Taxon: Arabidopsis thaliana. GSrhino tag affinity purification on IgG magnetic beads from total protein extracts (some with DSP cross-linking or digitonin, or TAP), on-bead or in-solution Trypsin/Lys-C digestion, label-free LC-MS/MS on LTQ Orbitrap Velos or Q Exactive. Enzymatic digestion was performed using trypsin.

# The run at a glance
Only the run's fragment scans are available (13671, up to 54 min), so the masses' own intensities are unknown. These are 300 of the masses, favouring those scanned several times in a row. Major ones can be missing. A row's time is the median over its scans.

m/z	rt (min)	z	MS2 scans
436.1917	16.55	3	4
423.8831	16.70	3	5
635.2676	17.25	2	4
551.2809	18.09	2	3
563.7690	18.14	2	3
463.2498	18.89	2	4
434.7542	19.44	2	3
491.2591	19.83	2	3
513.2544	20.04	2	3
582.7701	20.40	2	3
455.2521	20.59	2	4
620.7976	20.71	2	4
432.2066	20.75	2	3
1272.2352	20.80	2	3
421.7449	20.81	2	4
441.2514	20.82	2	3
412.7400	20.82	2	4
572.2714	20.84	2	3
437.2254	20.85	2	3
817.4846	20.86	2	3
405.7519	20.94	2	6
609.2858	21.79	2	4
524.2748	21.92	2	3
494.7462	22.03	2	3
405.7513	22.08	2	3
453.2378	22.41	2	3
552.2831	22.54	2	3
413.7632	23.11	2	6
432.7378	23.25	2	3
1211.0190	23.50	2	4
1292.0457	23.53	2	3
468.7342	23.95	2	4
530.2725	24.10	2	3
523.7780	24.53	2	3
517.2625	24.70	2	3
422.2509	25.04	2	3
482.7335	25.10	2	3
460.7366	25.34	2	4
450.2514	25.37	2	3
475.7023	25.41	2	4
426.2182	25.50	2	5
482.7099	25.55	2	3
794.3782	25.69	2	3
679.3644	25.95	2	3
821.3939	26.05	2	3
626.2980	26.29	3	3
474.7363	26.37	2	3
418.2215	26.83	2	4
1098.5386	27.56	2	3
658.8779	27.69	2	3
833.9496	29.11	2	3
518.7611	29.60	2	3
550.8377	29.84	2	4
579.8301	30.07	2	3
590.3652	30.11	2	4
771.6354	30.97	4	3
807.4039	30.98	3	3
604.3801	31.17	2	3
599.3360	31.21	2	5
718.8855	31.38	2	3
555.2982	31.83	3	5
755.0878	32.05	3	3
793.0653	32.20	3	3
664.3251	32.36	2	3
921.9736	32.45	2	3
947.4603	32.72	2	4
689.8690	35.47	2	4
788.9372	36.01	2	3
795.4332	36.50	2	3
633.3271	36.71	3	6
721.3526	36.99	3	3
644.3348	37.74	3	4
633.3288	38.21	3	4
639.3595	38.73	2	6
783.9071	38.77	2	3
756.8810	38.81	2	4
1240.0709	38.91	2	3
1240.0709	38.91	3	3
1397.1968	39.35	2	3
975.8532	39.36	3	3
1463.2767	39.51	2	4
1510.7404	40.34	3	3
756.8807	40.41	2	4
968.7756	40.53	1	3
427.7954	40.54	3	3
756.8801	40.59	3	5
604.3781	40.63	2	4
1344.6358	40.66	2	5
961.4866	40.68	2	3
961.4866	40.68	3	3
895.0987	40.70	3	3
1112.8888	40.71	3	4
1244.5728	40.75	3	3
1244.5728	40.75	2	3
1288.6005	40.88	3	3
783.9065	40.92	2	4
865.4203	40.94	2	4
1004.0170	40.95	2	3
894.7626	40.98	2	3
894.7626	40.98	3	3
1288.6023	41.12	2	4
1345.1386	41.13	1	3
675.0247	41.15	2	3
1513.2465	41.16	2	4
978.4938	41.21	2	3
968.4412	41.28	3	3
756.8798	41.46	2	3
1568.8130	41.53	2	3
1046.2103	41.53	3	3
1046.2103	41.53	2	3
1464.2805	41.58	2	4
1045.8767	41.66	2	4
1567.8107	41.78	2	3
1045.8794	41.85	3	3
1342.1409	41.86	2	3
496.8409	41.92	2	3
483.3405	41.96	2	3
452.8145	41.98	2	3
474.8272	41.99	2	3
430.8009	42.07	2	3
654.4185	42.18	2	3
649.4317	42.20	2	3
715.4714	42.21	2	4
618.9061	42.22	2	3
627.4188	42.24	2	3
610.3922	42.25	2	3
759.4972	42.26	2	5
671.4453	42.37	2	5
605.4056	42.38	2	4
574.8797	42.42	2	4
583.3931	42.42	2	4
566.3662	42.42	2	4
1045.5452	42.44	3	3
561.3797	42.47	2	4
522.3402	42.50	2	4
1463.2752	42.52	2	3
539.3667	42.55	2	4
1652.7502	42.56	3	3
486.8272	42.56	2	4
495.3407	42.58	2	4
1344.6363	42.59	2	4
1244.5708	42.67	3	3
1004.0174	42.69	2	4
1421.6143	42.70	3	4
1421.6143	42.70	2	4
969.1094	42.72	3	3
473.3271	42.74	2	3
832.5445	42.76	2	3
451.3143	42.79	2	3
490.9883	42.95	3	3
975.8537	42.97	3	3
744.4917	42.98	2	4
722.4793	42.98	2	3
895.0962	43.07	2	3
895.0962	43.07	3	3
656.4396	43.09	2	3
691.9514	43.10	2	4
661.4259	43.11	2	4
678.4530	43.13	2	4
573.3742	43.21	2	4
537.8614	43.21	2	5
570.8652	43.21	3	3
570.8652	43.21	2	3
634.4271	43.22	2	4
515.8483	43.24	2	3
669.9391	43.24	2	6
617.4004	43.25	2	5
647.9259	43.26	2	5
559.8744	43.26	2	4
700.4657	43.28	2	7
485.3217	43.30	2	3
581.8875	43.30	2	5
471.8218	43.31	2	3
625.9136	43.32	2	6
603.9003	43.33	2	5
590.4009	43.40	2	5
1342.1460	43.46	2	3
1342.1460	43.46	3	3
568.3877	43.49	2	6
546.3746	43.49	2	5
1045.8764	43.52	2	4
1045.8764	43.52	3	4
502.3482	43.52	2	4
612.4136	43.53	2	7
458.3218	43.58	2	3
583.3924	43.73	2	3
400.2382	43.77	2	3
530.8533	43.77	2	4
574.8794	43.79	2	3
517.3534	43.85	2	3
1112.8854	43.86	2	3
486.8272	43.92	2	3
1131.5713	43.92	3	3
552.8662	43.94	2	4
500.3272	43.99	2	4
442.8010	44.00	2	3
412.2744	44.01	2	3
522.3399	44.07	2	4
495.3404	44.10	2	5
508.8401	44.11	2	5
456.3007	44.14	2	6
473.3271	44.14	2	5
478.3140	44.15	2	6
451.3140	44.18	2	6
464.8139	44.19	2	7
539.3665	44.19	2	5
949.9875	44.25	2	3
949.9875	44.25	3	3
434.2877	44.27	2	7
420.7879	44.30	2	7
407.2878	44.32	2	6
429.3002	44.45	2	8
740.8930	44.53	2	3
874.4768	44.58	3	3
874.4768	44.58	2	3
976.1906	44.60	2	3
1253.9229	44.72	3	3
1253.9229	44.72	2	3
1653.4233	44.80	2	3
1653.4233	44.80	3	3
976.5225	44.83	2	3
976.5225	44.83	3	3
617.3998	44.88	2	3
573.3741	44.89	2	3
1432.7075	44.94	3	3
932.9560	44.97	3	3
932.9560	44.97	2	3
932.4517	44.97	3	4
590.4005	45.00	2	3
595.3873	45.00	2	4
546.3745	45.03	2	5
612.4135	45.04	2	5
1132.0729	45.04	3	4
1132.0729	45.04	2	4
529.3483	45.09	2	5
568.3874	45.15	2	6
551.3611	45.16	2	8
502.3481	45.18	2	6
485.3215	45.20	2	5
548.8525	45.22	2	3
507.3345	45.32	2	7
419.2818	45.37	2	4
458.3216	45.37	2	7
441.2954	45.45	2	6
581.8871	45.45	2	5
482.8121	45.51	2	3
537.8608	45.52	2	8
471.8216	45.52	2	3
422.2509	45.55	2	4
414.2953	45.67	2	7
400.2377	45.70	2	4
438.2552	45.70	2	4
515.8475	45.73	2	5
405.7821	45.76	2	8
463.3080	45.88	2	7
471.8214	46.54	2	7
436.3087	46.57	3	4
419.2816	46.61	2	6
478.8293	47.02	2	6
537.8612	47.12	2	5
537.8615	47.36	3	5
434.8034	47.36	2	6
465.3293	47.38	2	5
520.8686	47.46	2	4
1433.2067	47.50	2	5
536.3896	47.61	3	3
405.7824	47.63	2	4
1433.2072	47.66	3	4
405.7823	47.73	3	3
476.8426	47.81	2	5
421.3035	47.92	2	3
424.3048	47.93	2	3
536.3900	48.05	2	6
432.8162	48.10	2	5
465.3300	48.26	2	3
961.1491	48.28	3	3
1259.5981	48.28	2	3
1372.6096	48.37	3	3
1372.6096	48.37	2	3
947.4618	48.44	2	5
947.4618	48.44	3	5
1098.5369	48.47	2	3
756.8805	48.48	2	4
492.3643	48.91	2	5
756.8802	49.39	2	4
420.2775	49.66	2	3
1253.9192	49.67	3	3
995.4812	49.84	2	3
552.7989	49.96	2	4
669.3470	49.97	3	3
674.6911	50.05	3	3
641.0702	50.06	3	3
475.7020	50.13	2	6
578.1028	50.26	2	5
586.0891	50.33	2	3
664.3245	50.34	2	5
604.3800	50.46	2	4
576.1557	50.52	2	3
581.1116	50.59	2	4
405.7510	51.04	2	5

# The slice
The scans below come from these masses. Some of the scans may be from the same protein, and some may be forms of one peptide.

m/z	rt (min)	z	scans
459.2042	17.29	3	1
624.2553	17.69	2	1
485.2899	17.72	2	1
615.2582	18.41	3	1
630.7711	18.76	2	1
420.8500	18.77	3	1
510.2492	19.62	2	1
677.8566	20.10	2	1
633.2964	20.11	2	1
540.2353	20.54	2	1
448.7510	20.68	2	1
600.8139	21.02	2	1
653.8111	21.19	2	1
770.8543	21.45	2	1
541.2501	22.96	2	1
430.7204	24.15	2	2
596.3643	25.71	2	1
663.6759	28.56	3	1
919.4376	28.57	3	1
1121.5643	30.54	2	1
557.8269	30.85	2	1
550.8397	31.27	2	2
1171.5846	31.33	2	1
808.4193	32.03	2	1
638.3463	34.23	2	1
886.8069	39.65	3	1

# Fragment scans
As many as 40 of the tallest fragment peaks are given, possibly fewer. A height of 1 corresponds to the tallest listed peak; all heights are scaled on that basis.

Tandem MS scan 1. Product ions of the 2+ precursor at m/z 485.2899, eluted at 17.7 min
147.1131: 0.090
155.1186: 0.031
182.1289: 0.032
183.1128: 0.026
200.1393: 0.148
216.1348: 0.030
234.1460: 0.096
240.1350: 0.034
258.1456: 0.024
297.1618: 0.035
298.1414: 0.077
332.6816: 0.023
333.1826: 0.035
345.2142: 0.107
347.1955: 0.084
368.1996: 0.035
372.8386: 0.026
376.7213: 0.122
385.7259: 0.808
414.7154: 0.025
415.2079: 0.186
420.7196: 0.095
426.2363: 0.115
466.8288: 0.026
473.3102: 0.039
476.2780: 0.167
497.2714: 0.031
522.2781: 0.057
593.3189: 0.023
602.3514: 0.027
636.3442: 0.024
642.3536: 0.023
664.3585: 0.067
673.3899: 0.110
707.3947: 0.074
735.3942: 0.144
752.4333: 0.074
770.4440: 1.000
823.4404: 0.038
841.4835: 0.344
Matched peaks: y1 +K (147.1131) | y3 +PT (345.2142) | y4 +K (473.3102) | y5 +E (602.3514) | y6 +A (673.3899) | y7 +P (770.4440) | y7++ (385.7259) | y8 +A (841.4835) | b2 +KA (200.1393) | b5 +PAE (497.2714) | y7-H2O (752.4333) | y7-H2O++ (376.7213) | b2-H2O (182.1289) | b2-NH3 (183.1128) | b5-H2O++ (240.1350) | EK internal (258.1456) | PAE internal (298.1414) | PAEK internal (426.2363)
Suggested sequence: KAPAEKPTK
Reliability: 99%
Probably mixed in: RHVEAAASK/2 at m/z 484.77, with y2 (234.1460) | b4 (522.2781) | b5 (593.3189) | b6 (664.3585) | b7 (735.3942)

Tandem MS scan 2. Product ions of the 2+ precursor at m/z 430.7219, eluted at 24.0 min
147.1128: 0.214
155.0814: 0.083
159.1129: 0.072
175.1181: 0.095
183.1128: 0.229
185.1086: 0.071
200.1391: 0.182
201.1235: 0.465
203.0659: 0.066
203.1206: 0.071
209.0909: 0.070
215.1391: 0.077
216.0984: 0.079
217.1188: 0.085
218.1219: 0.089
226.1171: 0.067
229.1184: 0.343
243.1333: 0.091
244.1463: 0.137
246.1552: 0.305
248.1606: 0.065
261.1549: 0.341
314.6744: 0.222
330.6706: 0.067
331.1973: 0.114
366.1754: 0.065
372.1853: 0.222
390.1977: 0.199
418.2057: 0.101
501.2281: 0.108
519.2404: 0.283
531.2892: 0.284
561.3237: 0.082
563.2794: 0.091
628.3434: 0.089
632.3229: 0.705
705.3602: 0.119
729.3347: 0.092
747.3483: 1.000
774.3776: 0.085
Matched peaks: y1 +K (147.1128) | y2 +N (261.1549) | y3 +E (390.1977) | y4 +E (519.2404) | y5 +L (632.3229) | y6 +D (747.3483) | b2 +LD (229.1184) | y3-H2O (372.1853) | y4-H2O (501.2281) | y6-H2O (729.3347) | a2 (201.1235) | LE-CO internal (215.1391) | LE internal (243.1333)
Suggested sequence: LDLEENK
Reliability: 99%

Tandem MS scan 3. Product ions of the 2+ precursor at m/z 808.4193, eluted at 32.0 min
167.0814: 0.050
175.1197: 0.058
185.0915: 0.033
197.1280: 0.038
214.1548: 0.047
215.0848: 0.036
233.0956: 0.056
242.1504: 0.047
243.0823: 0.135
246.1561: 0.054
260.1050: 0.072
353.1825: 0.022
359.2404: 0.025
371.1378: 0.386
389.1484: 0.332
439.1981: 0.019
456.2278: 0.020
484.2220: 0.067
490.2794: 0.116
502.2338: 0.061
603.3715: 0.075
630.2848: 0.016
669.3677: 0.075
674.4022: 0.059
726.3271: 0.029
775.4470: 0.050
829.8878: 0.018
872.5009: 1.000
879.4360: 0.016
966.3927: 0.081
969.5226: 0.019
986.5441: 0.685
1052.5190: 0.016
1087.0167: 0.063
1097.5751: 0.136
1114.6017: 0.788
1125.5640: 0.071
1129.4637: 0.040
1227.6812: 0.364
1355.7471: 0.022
Matched peaks: y1 +R (175.1197) | y2 +A (246.1561) | y3 +I (359.2404) | y4 +M (490.2794) | y5 +I (603.3715) | y6 +A (674.4022) | y7 +T (775.4470) | y8 +P (872.5009) | y9 +N (986.5441) | y10 +Q (1114.6017) | y11 +I (1227.6812) | y12 +Q (1355.7471) | b3 +EMQ (389.1484) | b4 +I (502.2338) | b5 +Q (630.2848) | y9-NH3 (969.5226) | y10-NH3 (1097.5751) | y12-H2O++ (669.3677) | b2-H2O (243.0823) | b3-H2O (371.1378) | b4-H2O (484.2220) | b6-H2O (726.3271) | a2 (233.0956) | QI-CO internal (214.1548) | QI internal (242.1504) | MQ internal (260.1050)
Suggested sequence: EMQIQNPTAIMIAR
Reliability: 99%

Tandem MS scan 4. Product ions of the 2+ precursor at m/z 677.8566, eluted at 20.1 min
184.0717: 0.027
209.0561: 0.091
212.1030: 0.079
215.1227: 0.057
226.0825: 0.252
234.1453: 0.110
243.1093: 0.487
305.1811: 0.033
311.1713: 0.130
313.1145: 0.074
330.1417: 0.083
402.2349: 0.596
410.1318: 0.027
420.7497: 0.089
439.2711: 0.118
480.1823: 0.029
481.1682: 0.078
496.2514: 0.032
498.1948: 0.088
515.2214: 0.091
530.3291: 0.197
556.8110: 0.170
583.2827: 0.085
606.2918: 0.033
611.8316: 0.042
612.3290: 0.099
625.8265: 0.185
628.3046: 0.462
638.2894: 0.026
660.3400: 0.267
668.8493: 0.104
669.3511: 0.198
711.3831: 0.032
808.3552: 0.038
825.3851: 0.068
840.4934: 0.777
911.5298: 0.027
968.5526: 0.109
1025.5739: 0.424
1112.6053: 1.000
Matched peaks: y2 +SK (234.1453) | y3 +A (305.1811) | y4 +P (402.2349) | y5 +K (530.3291) | y8 +PNV (840.4934) | y8++ (420.7497) | y9 +A (911.5298) | y10 +G (968.5526) | y11 +G (1025.5739) | y12 +S (1112.6053) | y12++ (556.8110) | b2 +NQ (243.1093) | b3 +S (330.1417) | b6 +GGA (515.2214) | b9 +PNV (825.3851) | y13-H2O++ (611.8316) | y13-NH3++ (612.3290) | b2-NH3 (226.0825) | b3-NH3 (313.1145) | b6-NH3 (498.1948) | b9-NH3 (808.3552) | p-H2O++ (668.8493) | PN internal (212.1030) | PNV internal (311.1713)
Suggested sequence: NQSGGAPNVKPASK
Reliability: 99%

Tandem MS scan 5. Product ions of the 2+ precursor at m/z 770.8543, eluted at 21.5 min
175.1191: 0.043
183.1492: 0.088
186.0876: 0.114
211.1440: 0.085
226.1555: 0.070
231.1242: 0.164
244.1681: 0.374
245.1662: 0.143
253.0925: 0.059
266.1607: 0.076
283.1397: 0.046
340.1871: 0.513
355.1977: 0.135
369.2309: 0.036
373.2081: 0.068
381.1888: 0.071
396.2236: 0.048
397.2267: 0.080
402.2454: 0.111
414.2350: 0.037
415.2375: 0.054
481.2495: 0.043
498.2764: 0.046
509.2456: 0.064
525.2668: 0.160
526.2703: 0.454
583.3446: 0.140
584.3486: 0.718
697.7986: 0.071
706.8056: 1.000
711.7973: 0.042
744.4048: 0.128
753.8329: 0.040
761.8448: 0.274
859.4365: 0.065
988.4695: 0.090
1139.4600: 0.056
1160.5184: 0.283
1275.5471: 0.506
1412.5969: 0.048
Matched peaks: y1 +R (175.1191) | y3 +VQ (402.2454) | y6 +LND (744.4048) | y7 +D (859.4365) | y8 +E (988.4695) | y10 +GD (1160.5184) | y11 +D (1275.5471) | y12 +H (1412.5969) | y12++ (706.8056) | b2 +KH (266.1607) | b3 +D (381.1888) | b10 (1139.4600) | y12-H2O++ (697.7986) | p-H2O++ (761.8448) | HD internal (253.0925)
Suggested sequence: KHDGDEDLNDVQR
Reliability: 99%

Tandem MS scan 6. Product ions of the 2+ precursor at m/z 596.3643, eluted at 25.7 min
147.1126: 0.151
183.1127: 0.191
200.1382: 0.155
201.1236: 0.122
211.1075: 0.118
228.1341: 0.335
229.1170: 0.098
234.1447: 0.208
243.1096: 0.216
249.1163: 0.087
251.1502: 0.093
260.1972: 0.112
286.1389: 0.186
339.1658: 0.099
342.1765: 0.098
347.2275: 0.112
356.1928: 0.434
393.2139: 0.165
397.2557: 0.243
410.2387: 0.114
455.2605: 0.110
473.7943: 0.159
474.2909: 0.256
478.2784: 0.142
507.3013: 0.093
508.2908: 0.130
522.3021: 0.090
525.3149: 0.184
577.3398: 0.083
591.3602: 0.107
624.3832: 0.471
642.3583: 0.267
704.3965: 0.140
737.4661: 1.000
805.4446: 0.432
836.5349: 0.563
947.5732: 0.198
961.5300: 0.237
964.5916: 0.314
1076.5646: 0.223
Matched peaks: y1 +K (147.1126) | y2 +I (260.1972) | y3 +H (397.2557) | y4 +Q (525.3149) | y5 +V (624.3832) | y6 +L (737.4661) | y7 +V (836.5349) | y8 +Q (964.5916) | b2 +LN (228.1341) | b3 +Q (356.1928) | b4 +V (455.2605) | y4-H2O (507.3013) | y4-NH3 (508.2908) | y8-NH3 (947.5732) | y8-NH3++ (474.2909) | b2-NH3 (211.1075) | b3-NH3 (339.1658) | a2 (200.1382) | NQ internal (243.1096) | HI internal (251.1502) | NQV internal (342.1765) | LVQH internal (478.2784)
Suggested sequence: LNQVLVQHIK
Reliability: 99%

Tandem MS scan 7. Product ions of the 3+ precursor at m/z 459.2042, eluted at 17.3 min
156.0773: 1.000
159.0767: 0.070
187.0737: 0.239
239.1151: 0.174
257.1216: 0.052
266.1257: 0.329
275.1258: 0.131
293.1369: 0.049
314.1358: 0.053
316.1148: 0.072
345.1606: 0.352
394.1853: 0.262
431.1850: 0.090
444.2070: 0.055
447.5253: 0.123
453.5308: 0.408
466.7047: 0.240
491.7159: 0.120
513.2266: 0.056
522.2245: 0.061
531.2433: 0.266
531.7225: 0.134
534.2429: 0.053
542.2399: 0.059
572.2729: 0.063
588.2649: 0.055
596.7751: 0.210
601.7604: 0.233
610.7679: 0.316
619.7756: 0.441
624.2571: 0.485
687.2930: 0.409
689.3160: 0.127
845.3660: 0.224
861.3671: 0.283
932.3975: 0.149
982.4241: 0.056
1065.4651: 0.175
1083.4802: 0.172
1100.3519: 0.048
Matched peaks: y1 +H (156.0773) | y2 +H (293.1369) | y3 +T (394.1853) | y4 +H (531.2433) | y4++ (266.1257) | y6 +GT (689.3160) | y6++ (345.1606) | y8 +GD (861.3671) | y8++ (431.1850) | y9 +A (932.3975) | y9++ (466.7047) | y12++ +GEE (624.2571) | b4 (444.2070) | b6 +AG (572.2729) | b7 +D (687.2930) | b9 +GT (845.3660) | b10 +H (982.4241) | b10++ (491.7159) | b11 +T (1083.4802) | b11++ (542.2399) | b12++ +H (610.7679) | y2-H2O (275.1258) | y4-H2O++ (257.1216) | y10-H2O++ (522.2245) | b11-H2O (1065.4651) | b12-H2O++ (601.7604) | p-NH3+++ (453.5308) | GT internal (159.0767) | GE internal (187.0737) | TH internal (239.1151) | GEE internal (316.1148)
Suggested sequence: KGEEAGDGTHTHH
Reliability: 99%

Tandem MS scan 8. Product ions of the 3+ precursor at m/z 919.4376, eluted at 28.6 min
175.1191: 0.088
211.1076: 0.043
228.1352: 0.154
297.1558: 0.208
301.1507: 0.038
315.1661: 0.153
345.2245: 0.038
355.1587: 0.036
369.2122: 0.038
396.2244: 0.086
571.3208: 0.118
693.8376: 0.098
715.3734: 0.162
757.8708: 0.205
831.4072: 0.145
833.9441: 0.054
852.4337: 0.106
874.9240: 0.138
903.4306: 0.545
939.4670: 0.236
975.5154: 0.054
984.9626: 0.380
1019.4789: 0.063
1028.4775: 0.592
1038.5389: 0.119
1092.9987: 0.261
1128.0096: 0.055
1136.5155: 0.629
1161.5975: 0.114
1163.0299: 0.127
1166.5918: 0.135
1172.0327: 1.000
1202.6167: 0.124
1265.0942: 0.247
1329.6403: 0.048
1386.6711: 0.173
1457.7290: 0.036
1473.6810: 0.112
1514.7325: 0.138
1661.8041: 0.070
Matched peaks: y1 +R (175.1191) | y3 +AV (345.2245) | y5 +PE (571.3208) | y7 +GS (715.3734) | y8 +H (852.4337) | y9 +S (939.4670) | y10 +V (1038.5389) | y11 +Q (1166.5918) | y12 +Y (1329.6403) | y13 +G (1386.6711) | y13++ (693.8376) | y14 +A (1457.7290) | y15 +G (1514.7325) | y15++ (757.8708) | y16 +F (1661.8041) | y16++ (831.4072) | y17++ +S (874.9240) | y18++ +G (903.4306) | y19++ +Y (984.9626) | y20++ +S (1028.4775) | y21++ +E (1092.9987) | y22++ +S (1136.5155) | y23++ +A (1172.0327) | y25++ +SV (1265.0942) | b2 +LN (228.1352) | b3 +S (315.1661) | y20-H2O++ (1019.4789) | y22-NH3++ (1128.0096) | y23-H2O++ (1163.0299) | b2-NH3 (211.1076) | b3-H2O (297.1558) | b4-H2O (396.2244) | NSV internal (301.1507)
Suggested sequence: LNSVASESYGSFGAGYQVSHGSPEAVR
Reliability: 99%

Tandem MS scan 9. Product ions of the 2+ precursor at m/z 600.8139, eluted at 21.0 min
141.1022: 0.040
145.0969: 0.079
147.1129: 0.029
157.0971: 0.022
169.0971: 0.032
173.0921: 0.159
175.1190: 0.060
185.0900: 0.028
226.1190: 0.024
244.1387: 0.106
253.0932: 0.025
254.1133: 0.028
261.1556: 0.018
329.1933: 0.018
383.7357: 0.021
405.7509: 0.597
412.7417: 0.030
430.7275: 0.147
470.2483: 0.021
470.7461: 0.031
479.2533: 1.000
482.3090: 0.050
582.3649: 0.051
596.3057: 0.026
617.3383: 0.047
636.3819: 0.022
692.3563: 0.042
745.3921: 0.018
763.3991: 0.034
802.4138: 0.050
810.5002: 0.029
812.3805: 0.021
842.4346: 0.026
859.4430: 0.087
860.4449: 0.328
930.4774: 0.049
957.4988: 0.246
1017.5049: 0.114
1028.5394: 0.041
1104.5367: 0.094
Matched peaks: y1 +K (147.1129) | y2 +N (261.1556) | y7 (692.3563) | y8 +A (763.3991) | y9 +P (860.4449) | y9++ (430.7275) | y10 +P (957.4988) | y10++ (479.2533) | y11 +A (1028.5394) | b2 +TA (173.0921) | b7 (596.3057) | y9-H2O (842.4346) | y10-H2O++ (470.2483) | b3-H2O (226.1190) | a2 (145.0969) | AP-CO internal (141.1022) | AP internal (169.0971)
Suggested sequence: TAAPPASTAATNK
Reliability: 99%

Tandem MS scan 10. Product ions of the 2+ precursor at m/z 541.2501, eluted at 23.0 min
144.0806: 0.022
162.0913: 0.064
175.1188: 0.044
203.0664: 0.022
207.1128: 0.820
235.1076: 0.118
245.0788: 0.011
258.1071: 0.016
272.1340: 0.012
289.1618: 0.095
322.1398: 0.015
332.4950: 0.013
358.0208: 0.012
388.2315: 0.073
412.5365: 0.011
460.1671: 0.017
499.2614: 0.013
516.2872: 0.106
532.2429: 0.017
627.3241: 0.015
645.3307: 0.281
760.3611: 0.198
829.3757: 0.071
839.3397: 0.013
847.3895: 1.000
Matched peaks: y1 +R (175.1188) | y2 +N (289.1618) | y3 +V (388.2315) | y4 +Q (516.2872) | y5 +E (645.3307) | y6 +D (760.3611) | y7 +S (847.3895) | b2 +SF (235.1076) | b3 +S (322.1398) | y2-NH3 (272.1340) | y4-NH3 (499.2614) | y5-H2O (627.3241) | y7-H2O (829.3757) | a2 (207.1128) | p-H2O++ (532.2429) | SD internal (203.0664) | DE internal (245.0788) | EQ internal (258.1071) | SDEQ internal (460.1671)
Suggested sequence: SFSDEQVNR
Reliability: 99%

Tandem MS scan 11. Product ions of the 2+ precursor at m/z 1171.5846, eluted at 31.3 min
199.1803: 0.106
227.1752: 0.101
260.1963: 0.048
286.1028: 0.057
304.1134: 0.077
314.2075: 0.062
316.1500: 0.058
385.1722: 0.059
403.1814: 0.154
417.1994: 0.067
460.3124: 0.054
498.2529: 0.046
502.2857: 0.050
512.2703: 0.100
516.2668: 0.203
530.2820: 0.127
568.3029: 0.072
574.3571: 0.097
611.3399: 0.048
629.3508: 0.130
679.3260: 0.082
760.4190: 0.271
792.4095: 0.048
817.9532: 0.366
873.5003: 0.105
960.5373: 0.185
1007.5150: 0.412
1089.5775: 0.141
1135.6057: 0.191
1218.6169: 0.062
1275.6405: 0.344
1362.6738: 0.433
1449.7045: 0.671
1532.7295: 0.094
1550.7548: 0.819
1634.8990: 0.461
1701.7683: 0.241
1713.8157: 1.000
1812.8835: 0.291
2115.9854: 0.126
Matched peaks: y2 +LK (260.1963) | y4 +SL (460.3124) | y5 +N (574.3571) | y7 +GE (760.4190) | y8 +L (873.5003) | y9 +S (960.5373) | y10 +E (1089.5775) | y11 +E (1218.6169) | y12 +G (1275.6405) | y13 +S (1362.6738) | y14 +S (1449.7045) | y15 +T (1550.7548) | y16 +Y (1713.8157) | y17 +V (1812.8835) | y20 +SSE (2115.9854) | b2 +II (227.1752) | b3 +S (314.2075) | b5 +SE (530.2820) | b6 +V (629.3508) | b7 +Y (792.4095) | y15-H2O (1532.7295) | b5-H2O (512.2703) | b6-H2O (611.3399) | a2 (199.1803) | a5 (502.2857) | SSE-H2O internal (286.1028) | SSE internal (304.1134) | SEV internal (316.1500) | SSEV internal (403.1814) | ISSE internal (417.1994)
Suggested sequence: IISSEVYTSSGEESLGENSLLK
Reliability: 99%

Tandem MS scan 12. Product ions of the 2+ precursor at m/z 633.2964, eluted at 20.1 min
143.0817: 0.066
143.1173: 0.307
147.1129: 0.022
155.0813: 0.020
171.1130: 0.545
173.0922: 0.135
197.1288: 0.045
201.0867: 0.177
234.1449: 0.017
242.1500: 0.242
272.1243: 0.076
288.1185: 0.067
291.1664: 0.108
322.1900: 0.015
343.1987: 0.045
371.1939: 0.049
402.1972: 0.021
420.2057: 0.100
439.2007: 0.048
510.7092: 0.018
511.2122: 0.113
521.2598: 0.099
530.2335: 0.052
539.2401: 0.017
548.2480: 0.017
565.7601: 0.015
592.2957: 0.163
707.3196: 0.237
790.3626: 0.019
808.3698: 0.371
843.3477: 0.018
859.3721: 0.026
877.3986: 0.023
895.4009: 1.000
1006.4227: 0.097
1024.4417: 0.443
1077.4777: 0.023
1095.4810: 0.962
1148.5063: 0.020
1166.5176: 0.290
Matched peaks: y1 +K (147.1129) | y2 +S (234.1449) | y3 +G (291.1664) | y4 +E (420.2057) | y5 +T (521.2598) | y6 +A (592.2957) | y7 +D (707.3196) | y8 +T (808.3698) | y9 +S (895.4009) | y10 +E (1024.4417) | y11 +A (1095.4810) | y11++ (548.2480) | y12 +A (1166.5176) | b2 +VA (171.1130) | b3 +A (242.1500) | b4 +E (371.1939) | y4-H2O (402.1972) | y8-H2O (790.3626) | y9-H2O (877.3986) | y9-H2O++ (439.2007) | y11-H2O (1077.4777) | y11-H2O++ (539.2401) | y12-H2O (1148.5063) | a2 (143.1173) | a4 (343.1987) | AA internal (143.0817) | AT-H2O internal (155.0813) | AT internal (173.0922) | AE internal (201.0867) | AAE internal (272.1243) | AES internal (288.1185)
Suggested sequence: VAAESTDATEGSK
Reliability: 99%

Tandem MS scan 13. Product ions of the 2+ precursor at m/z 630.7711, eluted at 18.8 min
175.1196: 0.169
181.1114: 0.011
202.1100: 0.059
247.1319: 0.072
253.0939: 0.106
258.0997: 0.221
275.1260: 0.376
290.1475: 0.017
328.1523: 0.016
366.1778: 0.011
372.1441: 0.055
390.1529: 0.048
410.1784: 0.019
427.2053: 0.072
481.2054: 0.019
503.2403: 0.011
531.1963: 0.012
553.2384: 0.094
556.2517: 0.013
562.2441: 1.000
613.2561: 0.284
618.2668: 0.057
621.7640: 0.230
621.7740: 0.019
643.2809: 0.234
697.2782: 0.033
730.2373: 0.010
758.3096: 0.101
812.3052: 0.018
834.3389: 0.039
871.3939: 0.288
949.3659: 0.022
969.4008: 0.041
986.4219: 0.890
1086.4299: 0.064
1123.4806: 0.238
Matched peaks: y1 +R (175.1196) | y2 +D (290.1475) | y3 +H (427.2053) | y4 +E (556.2517) | y5 +S (643.2809) | y6 +D (758.3096) | y7 +L (871.3939) | y8 +D (986.4219) | y9 +H (1123.4806) | y9++ (562.2441) | b2 +HH (275.1260) | b3 +D (390.1529) | b4 +L (503.2403) | b5 +D (618.2668) | b7 +SE (834.3389) | b9 +HD (1086.4299) | y3-NH3 (410.1784) | y8-NH3 (969.4008) | y9-H2O++ (553.2384) | b3-H2O (372.1441) | a2 (247.1319) | p-H2O++ (621.7640) | HD internal (253.0939) | HDL internal (366.1778) | HDLD internal (481.2054)
Suggested sequence: HHDLDSEHDR
Reliability: 99%

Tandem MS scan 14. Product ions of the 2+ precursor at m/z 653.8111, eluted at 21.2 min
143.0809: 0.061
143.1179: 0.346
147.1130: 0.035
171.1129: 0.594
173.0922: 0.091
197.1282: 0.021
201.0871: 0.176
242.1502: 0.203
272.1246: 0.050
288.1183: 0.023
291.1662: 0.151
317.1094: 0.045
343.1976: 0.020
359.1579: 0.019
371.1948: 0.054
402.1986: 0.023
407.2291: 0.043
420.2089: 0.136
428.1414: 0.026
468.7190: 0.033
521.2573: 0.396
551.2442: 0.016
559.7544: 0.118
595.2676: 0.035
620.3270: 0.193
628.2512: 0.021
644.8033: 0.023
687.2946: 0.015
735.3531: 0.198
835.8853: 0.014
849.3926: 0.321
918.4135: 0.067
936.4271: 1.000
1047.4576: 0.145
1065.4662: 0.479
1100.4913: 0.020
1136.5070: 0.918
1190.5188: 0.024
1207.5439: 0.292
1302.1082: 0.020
Matched peaks: y1 +K (147.1130) | y3 +GS (291.1662) | y4 +E (420.2089) | y5 +T (521.2573) | y6 +V (620.3270) | y7 +D (735.3531) | y8 +N (849.3926) | y9 +S (936.4271) | y9++ (468.7190) | y10 +E (1065.4662) | y11 +A (1136.5070) | y12 +A (1207.5439) | b2 +VA (171.1129) | b3 +A (242.1502) | b4 +E (371.1948) | b7 +SND (687.2946) | y4-H2O (402.1986) | y9-H2O (918.4135) | y10-H2O (1047.4576) | y11-H2O++ (559.7544) | y12-NH3 (1190.5188) | y12-H2O++ (595.2676) | a2 (143.1179) | a4 (343.1976) | p-H2O++ (644.8033) | AA internal (143.0809) | AE-CO internal (173.0922) | AE internal (201.0871) | AAE internal (272.1246) | AES internal (288.1183) | SND internal (317.1094) | AAES internal (359.1579)
Suggested sequence: VAAESNDVTEGSK
Reliability: 99%

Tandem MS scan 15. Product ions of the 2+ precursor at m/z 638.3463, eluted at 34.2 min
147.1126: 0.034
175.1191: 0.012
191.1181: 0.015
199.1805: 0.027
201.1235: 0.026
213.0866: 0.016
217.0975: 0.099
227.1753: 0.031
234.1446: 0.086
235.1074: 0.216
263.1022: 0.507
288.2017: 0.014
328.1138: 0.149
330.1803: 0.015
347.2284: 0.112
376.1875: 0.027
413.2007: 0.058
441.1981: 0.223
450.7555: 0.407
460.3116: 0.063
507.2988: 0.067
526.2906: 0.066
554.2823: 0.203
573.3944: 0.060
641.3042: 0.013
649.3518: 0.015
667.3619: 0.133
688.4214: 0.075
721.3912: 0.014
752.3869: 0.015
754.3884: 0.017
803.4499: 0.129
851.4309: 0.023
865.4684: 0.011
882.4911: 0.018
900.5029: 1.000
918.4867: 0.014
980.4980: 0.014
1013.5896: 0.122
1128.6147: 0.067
Matched peaks: y1 +K (147.1126) | y2 +S (234.1446) | y3 +L (347.2284) | y4 +I (460.3116) | y5 +L (573.3944) | y6 +D (688.4214) | y7 +D (803.4499) | y8 +P (900.5029) | y8++ (450.7555) | y9 +L (1013.5896) | y9++ (507.2988) | y10 +D (1128.6147) | b2 +FD (263.1022) | b3 +L (376.1875) | y8-H2O (882.4911) | a2 (235.1074) | LI-CO internal (199.1805) | LS internal (201.1235) | PD internal (213.0866) | LI internal (227.1753) | PDD internal (328.1138) | DLPD internal (441.1981) | PDDLI internal (554.2823) | PDDLIL internal (667.3619)
Suggested sequence: FDLPDDLILSK
Reliability: 99%

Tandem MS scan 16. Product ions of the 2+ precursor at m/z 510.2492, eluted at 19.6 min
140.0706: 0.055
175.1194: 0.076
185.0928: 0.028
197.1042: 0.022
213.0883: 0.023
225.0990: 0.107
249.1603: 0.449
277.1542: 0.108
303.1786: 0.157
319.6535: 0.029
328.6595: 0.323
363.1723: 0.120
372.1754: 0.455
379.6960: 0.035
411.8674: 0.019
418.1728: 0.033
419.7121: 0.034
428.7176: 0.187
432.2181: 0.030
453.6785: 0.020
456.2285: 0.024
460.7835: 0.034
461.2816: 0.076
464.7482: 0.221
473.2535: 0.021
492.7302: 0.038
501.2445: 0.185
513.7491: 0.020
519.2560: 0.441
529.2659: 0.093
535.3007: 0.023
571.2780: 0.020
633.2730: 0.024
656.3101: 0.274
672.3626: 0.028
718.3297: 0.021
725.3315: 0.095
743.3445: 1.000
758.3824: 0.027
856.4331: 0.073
Matched peaks: y1 +R (175.1194) | y2 +Q (303.1786) | y3 +E (432.2181) | y4 +S (519.2560) | y5 +H (656.3101) | y5++ (328.6595) | y6 +S (743.3445) | y6++ (372.1754) | y7 +L (856.4331) | y7++ (428.7176) | b2 +YL (277.1542) | b4 +SH (501.2445) | y5-H2O++ (319.6535) | y6-H2O (725.3315) | y6-H2O++ (363.1723) | y7-H2O++ (419.7121) | a2 (249.1603) | a4 (473.2535) | SH-CO internal (197.1042) | SH internal (225.0990)
Suggested sequence: YLSHSEQR
Reliability: 99%

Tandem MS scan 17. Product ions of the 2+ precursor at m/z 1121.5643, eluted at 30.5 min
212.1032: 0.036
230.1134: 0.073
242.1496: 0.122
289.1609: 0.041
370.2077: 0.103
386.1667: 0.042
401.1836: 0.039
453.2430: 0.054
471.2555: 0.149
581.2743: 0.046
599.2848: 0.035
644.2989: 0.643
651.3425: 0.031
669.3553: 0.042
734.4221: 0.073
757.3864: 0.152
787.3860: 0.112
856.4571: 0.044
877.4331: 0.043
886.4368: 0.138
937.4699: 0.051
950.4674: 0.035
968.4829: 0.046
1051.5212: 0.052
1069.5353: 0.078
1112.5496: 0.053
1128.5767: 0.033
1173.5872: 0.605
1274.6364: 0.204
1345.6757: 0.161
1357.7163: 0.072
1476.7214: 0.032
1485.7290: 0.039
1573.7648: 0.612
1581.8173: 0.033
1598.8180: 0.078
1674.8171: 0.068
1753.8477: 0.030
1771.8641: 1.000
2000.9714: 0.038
Matched peaks: y2 +NR (289.1609) | y5 +PEE (644.2989) | y6 +I (757.3864) | y7 +V (856.4571) | y10 +PGY (1173.5872) | y11 +T (1274.6364) | y12 +A (1345.6757) | y13 +M (1476.7214) | y14 +P (1573.7648) | y14++ (787.3860) | y15 +T (1674.8171) | y16 +P (1771.8641) | y16++ (886.4368) | y18 +QT (2000.9714) | b2 +LQ (242.1496) | b3 +Q (370.2077) | b4 +T (471.2555) | b6 +PT (669.3553) | b9 +PMA (968.4829) | b10 +T (1069.5353) | b14 (1485.7290) | b15 +I (1598.8180) | y16-H2O (1753.8477) | y16-H2O++ (877.4331) | b4-H2O (453.2430) | b6-H2O (651.3425) | b9-H2O (950.4674) | b10-H2O (1051.5212) | p-H2O++ (1112.5496) | QT-H2O internal (212.1032) | QT internal (230.1134) | TPMA internal (401.1836) | PTPMAT internal (599.2848)
Suggested sequence: LQQTPTPMATPGYVIPEENR
Reliability: 99%

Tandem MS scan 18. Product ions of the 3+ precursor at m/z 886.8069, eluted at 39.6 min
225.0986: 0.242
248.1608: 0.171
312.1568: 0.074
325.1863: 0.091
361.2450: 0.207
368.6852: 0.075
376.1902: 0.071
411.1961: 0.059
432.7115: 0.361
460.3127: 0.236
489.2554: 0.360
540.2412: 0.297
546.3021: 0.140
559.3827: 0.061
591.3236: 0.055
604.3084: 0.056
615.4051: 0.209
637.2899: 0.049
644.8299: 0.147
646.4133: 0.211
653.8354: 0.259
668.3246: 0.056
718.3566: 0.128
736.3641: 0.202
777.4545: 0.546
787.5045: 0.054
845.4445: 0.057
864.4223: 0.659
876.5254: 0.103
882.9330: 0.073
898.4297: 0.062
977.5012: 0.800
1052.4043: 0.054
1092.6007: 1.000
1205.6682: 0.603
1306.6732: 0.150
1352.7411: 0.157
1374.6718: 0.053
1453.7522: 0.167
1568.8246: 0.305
Matched peaks: y2 +TK (248.1608) | y3 +L (361.2450) | y4 +V (460.3127) | y5 +V (559.3827) | y6 +S (646.4133) | y7 +M (777.4545) | y8 +V (876.5254) | y10 +DT (1092.6007) | y11 +L (1205.6682) | y12 +F (1352.7411) | y14 +DT (1568.8246) | b2 +SH (225.0986) | b4 +SV (411.1961) | b5 +E (540.2412) | b6 +P (637.2899) | b7 +V (736.3641) | b7++ (368.6852) | b8 +Q (864.4223) | b8++ (432.7115) | b9 +I (977.5012) | b9++ (489.2554) | b12 +IDT (1306.6732) | b12++ (653.8354) | b7-H2O (718.3566) | b12-H2O++ (644.8299) | PVQ internal (325.1863)
Suggested sequence: SHSVEPVQIIDTFLDTVMSVVLTK
Reliability: 99%

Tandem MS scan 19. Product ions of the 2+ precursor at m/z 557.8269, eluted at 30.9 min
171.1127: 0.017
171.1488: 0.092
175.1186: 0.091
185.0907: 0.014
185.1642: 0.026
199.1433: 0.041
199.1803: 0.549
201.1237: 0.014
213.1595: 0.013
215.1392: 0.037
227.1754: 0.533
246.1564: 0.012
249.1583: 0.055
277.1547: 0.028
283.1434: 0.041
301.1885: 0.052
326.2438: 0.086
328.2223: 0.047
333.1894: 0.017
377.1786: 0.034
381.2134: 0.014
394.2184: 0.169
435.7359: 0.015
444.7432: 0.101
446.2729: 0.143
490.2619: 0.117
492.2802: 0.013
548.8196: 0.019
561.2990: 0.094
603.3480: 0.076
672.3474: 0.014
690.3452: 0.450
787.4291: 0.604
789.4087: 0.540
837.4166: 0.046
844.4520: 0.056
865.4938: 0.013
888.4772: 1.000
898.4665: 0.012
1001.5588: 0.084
Matched peaks: y1 +R (175.1186) | y2 +A (246.1564) | y3 +S (333.1894) | y4 +L (446.2729) | y5 +D (561.2990) | y6 +E (690.3452) | y7 +V (789.4087) | y8 +V (888.4772) | y8++ (444.7432) | y9 +L (1001.5588) | b2 +LL (227.1754) | b3 +V (326.2438) | y8-H2O++ (435.7359) | y9-H2O++ (492.2802) | a2 (199.1803) | p-H2O++ (548.8196) | VV-CO internal (171.1488) | LV-CO internal (185.1642) | VV internal (199.1433) | LS internal (201.1237) | LV internal (213.1595)
Suggested sequence: LLVVEDLSAR
Reliability: 99%

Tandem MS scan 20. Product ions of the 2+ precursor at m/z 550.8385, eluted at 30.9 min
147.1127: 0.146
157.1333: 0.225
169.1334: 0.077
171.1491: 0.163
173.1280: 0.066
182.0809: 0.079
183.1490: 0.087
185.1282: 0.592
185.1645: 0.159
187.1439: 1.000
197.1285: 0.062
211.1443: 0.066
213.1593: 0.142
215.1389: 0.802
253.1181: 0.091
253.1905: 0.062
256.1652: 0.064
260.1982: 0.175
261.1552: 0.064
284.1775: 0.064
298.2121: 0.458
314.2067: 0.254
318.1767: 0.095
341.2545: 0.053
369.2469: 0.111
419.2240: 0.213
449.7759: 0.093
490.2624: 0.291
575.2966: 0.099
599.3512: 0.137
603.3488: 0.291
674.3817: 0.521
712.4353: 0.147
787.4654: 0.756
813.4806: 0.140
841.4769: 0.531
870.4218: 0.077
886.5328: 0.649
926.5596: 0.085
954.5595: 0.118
Matched peaks: y1 +K (147.1127) | y2 +N (261.1552) | y3 +G (318.1767) | y4 +T (419.2240) | y5 +A (490.2624) | y6 +L (603.3488) | y7 +A (674.3817) | y8 +L (787.4654) | y9 +V (886.5328) | b2 +TL (215.1389) | b3 +V (314.2067) | b10 (954.5595) | b2-H2O (197.1285) | a2 (187.1439) | a10 (926.5596) | LA-CO internal (157.1333) | LA internal (185.1282) | LV-CO internal (185.1645) | LV internal (213.1593) | ALA internal (256.1652) | LAL internal (298.2121) | LALA internal (369.2469)
Suggested sequence: TLVLALATGNK
Reliability: 99%

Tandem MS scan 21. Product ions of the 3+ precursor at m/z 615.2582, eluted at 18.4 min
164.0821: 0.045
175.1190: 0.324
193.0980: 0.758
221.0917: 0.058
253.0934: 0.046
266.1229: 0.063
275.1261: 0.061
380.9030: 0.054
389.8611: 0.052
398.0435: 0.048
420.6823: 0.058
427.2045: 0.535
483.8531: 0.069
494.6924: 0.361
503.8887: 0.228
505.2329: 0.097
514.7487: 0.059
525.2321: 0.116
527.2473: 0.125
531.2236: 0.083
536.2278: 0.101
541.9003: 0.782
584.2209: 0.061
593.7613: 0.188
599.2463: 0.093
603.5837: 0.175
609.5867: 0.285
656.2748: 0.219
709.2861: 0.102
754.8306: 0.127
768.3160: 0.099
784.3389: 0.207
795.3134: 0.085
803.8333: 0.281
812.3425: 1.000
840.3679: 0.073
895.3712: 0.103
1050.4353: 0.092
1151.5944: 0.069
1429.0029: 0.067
Matched peaks: y1 +R (175.1190) | y3 +HD (427.2045) | y5 +GD (599.2463) | y6 +G (656.2748) | y7 +Q (784.3389) | y9++ +HQ (525.2321) | y10++ +H (593.7613) | y13++ +GQH (754.8306) | y14++ +N[Deamidated] (812.3425) | y14+++ (541.9003) | b2 +GY (221.0917) | b7 (795.3134) | b13++ (709.2861) | y8-NH3 (895.3712) | y14-NH3++ (803.8333) | a2 (193.0980) | p-NH3+++ (609.5867) | DH internal (253.0934) | QH internal (266.1229) | HH internal (275.1261)
Suggested sequence: GYN[Deamidated]GQHHHQQGGDHDR
Reliability: 99%

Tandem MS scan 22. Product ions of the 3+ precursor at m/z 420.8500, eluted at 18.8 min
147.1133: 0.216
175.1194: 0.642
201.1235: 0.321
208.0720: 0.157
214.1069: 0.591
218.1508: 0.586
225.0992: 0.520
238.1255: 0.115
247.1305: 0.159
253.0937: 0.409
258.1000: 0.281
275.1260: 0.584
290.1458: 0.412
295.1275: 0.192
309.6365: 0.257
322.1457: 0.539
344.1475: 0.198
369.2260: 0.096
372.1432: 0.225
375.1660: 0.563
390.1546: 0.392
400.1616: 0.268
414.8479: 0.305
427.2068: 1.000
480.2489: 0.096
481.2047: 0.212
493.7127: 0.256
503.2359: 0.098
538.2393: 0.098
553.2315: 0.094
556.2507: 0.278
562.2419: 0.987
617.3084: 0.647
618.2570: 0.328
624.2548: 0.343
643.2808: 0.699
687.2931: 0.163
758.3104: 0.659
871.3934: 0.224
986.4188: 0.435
Same neutral mass as scan 13, in a different charge state and at about the same time. Shared peaks include that scan's y2, y3, y4, y5, y6, y7, y8 and y9++.
Matched peaks: y1 +R (175.1194) | y2 +D (290.1458) | y3 +H (427.2068) | y3++ (214.1069) | y4 +E (556.2507) | y5 +S (643.2808) | y5++ (322.1457) | y6 +D (758.3104) | y7 +L (871.3934) | y8 +D (986.4188) | y8++ (493.7127) | y9++ +H (562.2419) | y9+++ (375.1660) | b2 +HH (275.1260) | b3 +D (390.1546) | b4 +L (503.2359) | b5 +D (618.2570) | b5++ (309.6365) | y4-H2O (538.2393) | y9-H2O++ (553.2315) | b3-H2O (372.1432) | b6-H2O (687.2931) | b6-H2O++ (344.1475) | a2 (247.1305) | p-H2O+++ (414.8479) | HD-CO internal (225.0992) | HD internal (253.0937) | HDLD internal (481.2047)
Suggested sequence: HHDLDSEHDR
Reliability: 99%

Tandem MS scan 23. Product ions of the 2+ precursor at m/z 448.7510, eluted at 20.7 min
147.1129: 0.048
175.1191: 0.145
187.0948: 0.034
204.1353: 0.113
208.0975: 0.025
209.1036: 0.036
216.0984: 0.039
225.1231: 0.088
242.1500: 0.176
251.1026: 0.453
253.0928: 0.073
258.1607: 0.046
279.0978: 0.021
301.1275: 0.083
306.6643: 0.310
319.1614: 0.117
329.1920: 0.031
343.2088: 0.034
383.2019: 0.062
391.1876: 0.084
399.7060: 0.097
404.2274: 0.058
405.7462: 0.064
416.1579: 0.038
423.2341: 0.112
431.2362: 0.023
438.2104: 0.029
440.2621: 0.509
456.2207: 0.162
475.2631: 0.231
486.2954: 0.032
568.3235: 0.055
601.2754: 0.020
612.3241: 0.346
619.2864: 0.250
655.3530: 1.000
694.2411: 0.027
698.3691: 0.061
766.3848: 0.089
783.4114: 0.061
Matched peaks: y1 +R (175.1191) | y3 +PA (343.2088) | y4 +P (440.2621) | y5 +Q (568.3235) | y6 +S (655.3530) | y7 +Q (783.4114) | b2 +LQ (242.1500) | y4-NH3 (423.2341) | y7-NH3 (766.3848) | y7-H2O++ (383.2019) | b2-NH3 (225.1231) | QS internal (216.0984)
Suggested sequence: LQSQPPAR
Reliability: 99%

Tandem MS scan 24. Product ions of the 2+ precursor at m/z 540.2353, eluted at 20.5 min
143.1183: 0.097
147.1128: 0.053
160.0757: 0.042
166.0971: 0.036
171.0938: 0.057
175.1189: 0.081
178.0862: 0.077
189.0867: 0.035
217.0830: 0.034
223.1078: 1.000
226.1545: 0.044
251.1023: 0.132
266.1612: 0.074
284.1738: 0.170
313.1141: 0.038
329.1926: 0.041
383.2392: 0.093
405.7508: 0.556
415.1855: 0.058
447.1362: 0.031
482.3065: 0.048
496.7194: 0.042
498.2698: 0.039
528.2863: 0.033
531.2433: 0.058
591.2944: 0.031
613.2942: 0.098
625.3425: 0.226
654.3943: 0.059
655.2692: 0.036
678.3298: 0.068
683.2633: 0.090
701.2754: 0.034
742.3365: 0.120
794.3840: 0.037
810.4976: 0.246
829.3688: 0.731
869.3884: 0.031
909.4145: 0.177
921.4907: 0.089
Matched peaks: y1 +K (147.1128) | y2 +H (284.1738) | y3 +V (383.2392) | y4 +D (498.2698) | y5 +D (613.2942) | y6 +E (742.3365) | y7 +S (829.3688) | y7++ (415.1855) | y8++ +Y (496.7194) | b2 +SY (251.1023) | y2-H2O (266.1612) | a2 (223.1078) | SE-CO internal (189.0867) | SE internal (217.0830) | SEDD internal (447.1362)
Suggested sequence: SYSEDDVHK
Reliability: 99%

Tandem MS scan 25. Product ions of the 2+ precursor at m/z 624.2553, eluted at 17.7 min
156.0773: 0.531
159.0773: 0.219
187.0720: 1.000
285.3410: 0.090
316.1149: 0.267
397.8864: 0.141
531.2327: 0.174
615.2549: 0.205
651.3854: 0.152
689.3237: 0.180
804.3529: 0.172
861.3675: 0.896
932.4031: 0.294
Relative to scan 7, this peptide measures about 128.09 Da lighter. Recurring here: scan 7's y1, y6, y8 and y9. Shifted by that mass: scan 7's b4 to 316.1149 (b3 here).
Matched peaks: y1 +H (156.0773) | y6 (689.3237) | y7 +D (804.3529) | y8 +G (861.3675) | y9 +A (932.4031) | y10++ +E (531.2327) | b2 +GE (187.0720) | b3 +E (316.1149) | a2 (159.0773) | p-H2O++ (615.2549)
Suggested sequence: GEEAGDGTHTHH
Reliability: 99%

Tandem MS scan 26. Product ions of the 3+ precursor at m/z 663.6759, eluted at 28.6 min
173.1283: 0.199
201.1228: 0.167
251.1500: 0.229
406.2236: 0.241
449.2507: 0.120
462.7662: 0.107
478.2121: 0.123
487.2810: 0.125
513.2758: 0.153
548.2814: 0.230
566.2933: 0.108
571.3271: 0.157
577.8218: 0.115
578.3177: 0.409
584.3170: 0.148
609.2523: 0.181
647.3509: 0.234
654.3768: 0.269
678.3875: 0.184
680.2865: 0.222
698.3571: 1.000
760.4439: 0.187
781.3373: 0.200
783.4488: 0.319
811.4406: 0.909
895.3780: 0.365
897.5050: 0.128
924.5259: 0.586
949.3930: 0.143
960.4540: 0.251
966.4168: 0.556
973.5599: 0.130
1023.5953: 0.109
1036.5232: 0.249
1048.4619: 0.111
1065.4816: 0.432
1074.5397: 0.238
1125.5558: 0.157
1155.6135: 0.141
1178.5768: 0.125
Matched peaks: y4 (478.2121) | y5 +M (609.2523) | y6 +A (680.2865) | y7 +T (781.3373) | y8 +N (895.3780) | y9 +A (966.4168) | y10 +V (1065.4816) | y11 +L (1178.5768) | b4 (513.2758) | b5 +A (584.3170) | b6 +N (698.3571) | b7 +I (811.4406) | b7++ (406.2236) | b8 +L (924.5259) | b8++ (462.7662) | b9 +V (1023.5953) | y9-NH3 (949.3930) | y10-NH3 (1048.4619) | a7 (783.4488)
Suggested sequence: RIENANILVANTAMDTDK
Reliability: 99%

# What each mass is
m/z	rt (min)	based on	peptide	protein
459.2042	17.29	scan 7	KGEEAGDGTHTHH	hypothetical protein (A0A178VQ28)
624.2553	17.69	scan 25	GEEAGDGTHTHH	hypothetical protein (A0A178VQ28)
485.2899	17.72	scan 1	KAPAEKPTK	HMGB1
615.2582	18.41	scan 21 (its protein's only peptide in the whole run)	GYN[Deamidated]GQHHHQQGGDHDR	XRN3 (rests on one peptide)
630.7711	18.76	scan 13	HHDLDSEHDR	PQT3
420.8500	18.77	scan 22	HHDLDSEHDR	PQT3
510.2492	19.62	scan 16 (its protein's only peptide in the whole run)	YLSHSEQR	CYN (rests on one peptide)
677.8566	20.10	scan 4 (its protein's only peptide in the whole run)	NQSGGAPNVKPASK	APUM23 (rests on one peptide)
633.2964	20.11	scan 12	VAAESTDATEGSK	a variant or close relative of GYF domain-containing protein (F4I983)
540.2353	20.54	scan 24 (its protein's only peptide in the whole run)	SYSEDDVHK	ECT2 (or a close relative) (rests on one peptide)
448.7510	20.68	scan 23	LQSQPPAR	SVR1
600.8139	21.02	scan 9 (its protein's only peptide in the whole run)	TAAPPASTAATNK	VPS2.2 (rests on one peptide)
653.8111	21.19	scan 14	VAAESNDVTEGSK	GYF domain-containing protein (F4I983)
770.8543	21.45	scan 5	KHDGDEDLNDVQR	MED19A
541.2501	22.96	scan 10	SFSDEQVNR	a variant or close relative of GYF domain-containing protein (F4I983)
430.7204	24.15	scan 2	LDLEENK	RPS4A (or a close relative)
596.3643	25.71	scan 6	LNQVLVQHIK	DRP3B
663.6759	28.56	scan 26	RIENANILVANTAMDTDK	CCT2
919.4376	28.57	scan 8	LNSVASESYGSFGAGYQVSHGSPEAVR	GYF domain-containing protein (F4I983)
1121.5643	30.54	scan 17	LQQTPTPMATPGYVIPEENR	hypothetical protein (A0A654GF01)
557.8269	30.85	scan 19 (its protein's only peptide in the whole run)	LLVVEDLSAR	At5g63440 (rests on one peptide)
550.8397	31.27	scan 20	TLVLALATGNK	SEC31B
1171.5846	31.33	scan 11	IISSEVYTSSGEESLGENSLLK	GYF domain-containing protein (F4I983)
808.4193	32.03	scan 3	EMQIQNPTAIMIAR	CCT6A (or a close relative)
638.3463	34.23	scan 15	FDLPDDLILSK	GYF domain-containing protein (F4I983)
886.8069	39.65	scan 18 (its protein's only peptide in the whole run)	SHSVEPVQIIDTFLDTVMSVVLTK	Similarity to unknown protein (Q9FGG0) (rests on one peptide)

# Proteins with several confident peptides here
- Scans 7 and 25: 2 peptides of hypothetical protein (AXX17_At2g45470, A0A178VQ28). These scans cover residues 71-83 of its 83 residues.
- Scans 8, 10, 11, 12, 14 and 15: 6 peptides of GYF domain-containing protein (At1g24300, F4I983) or of its close relatives.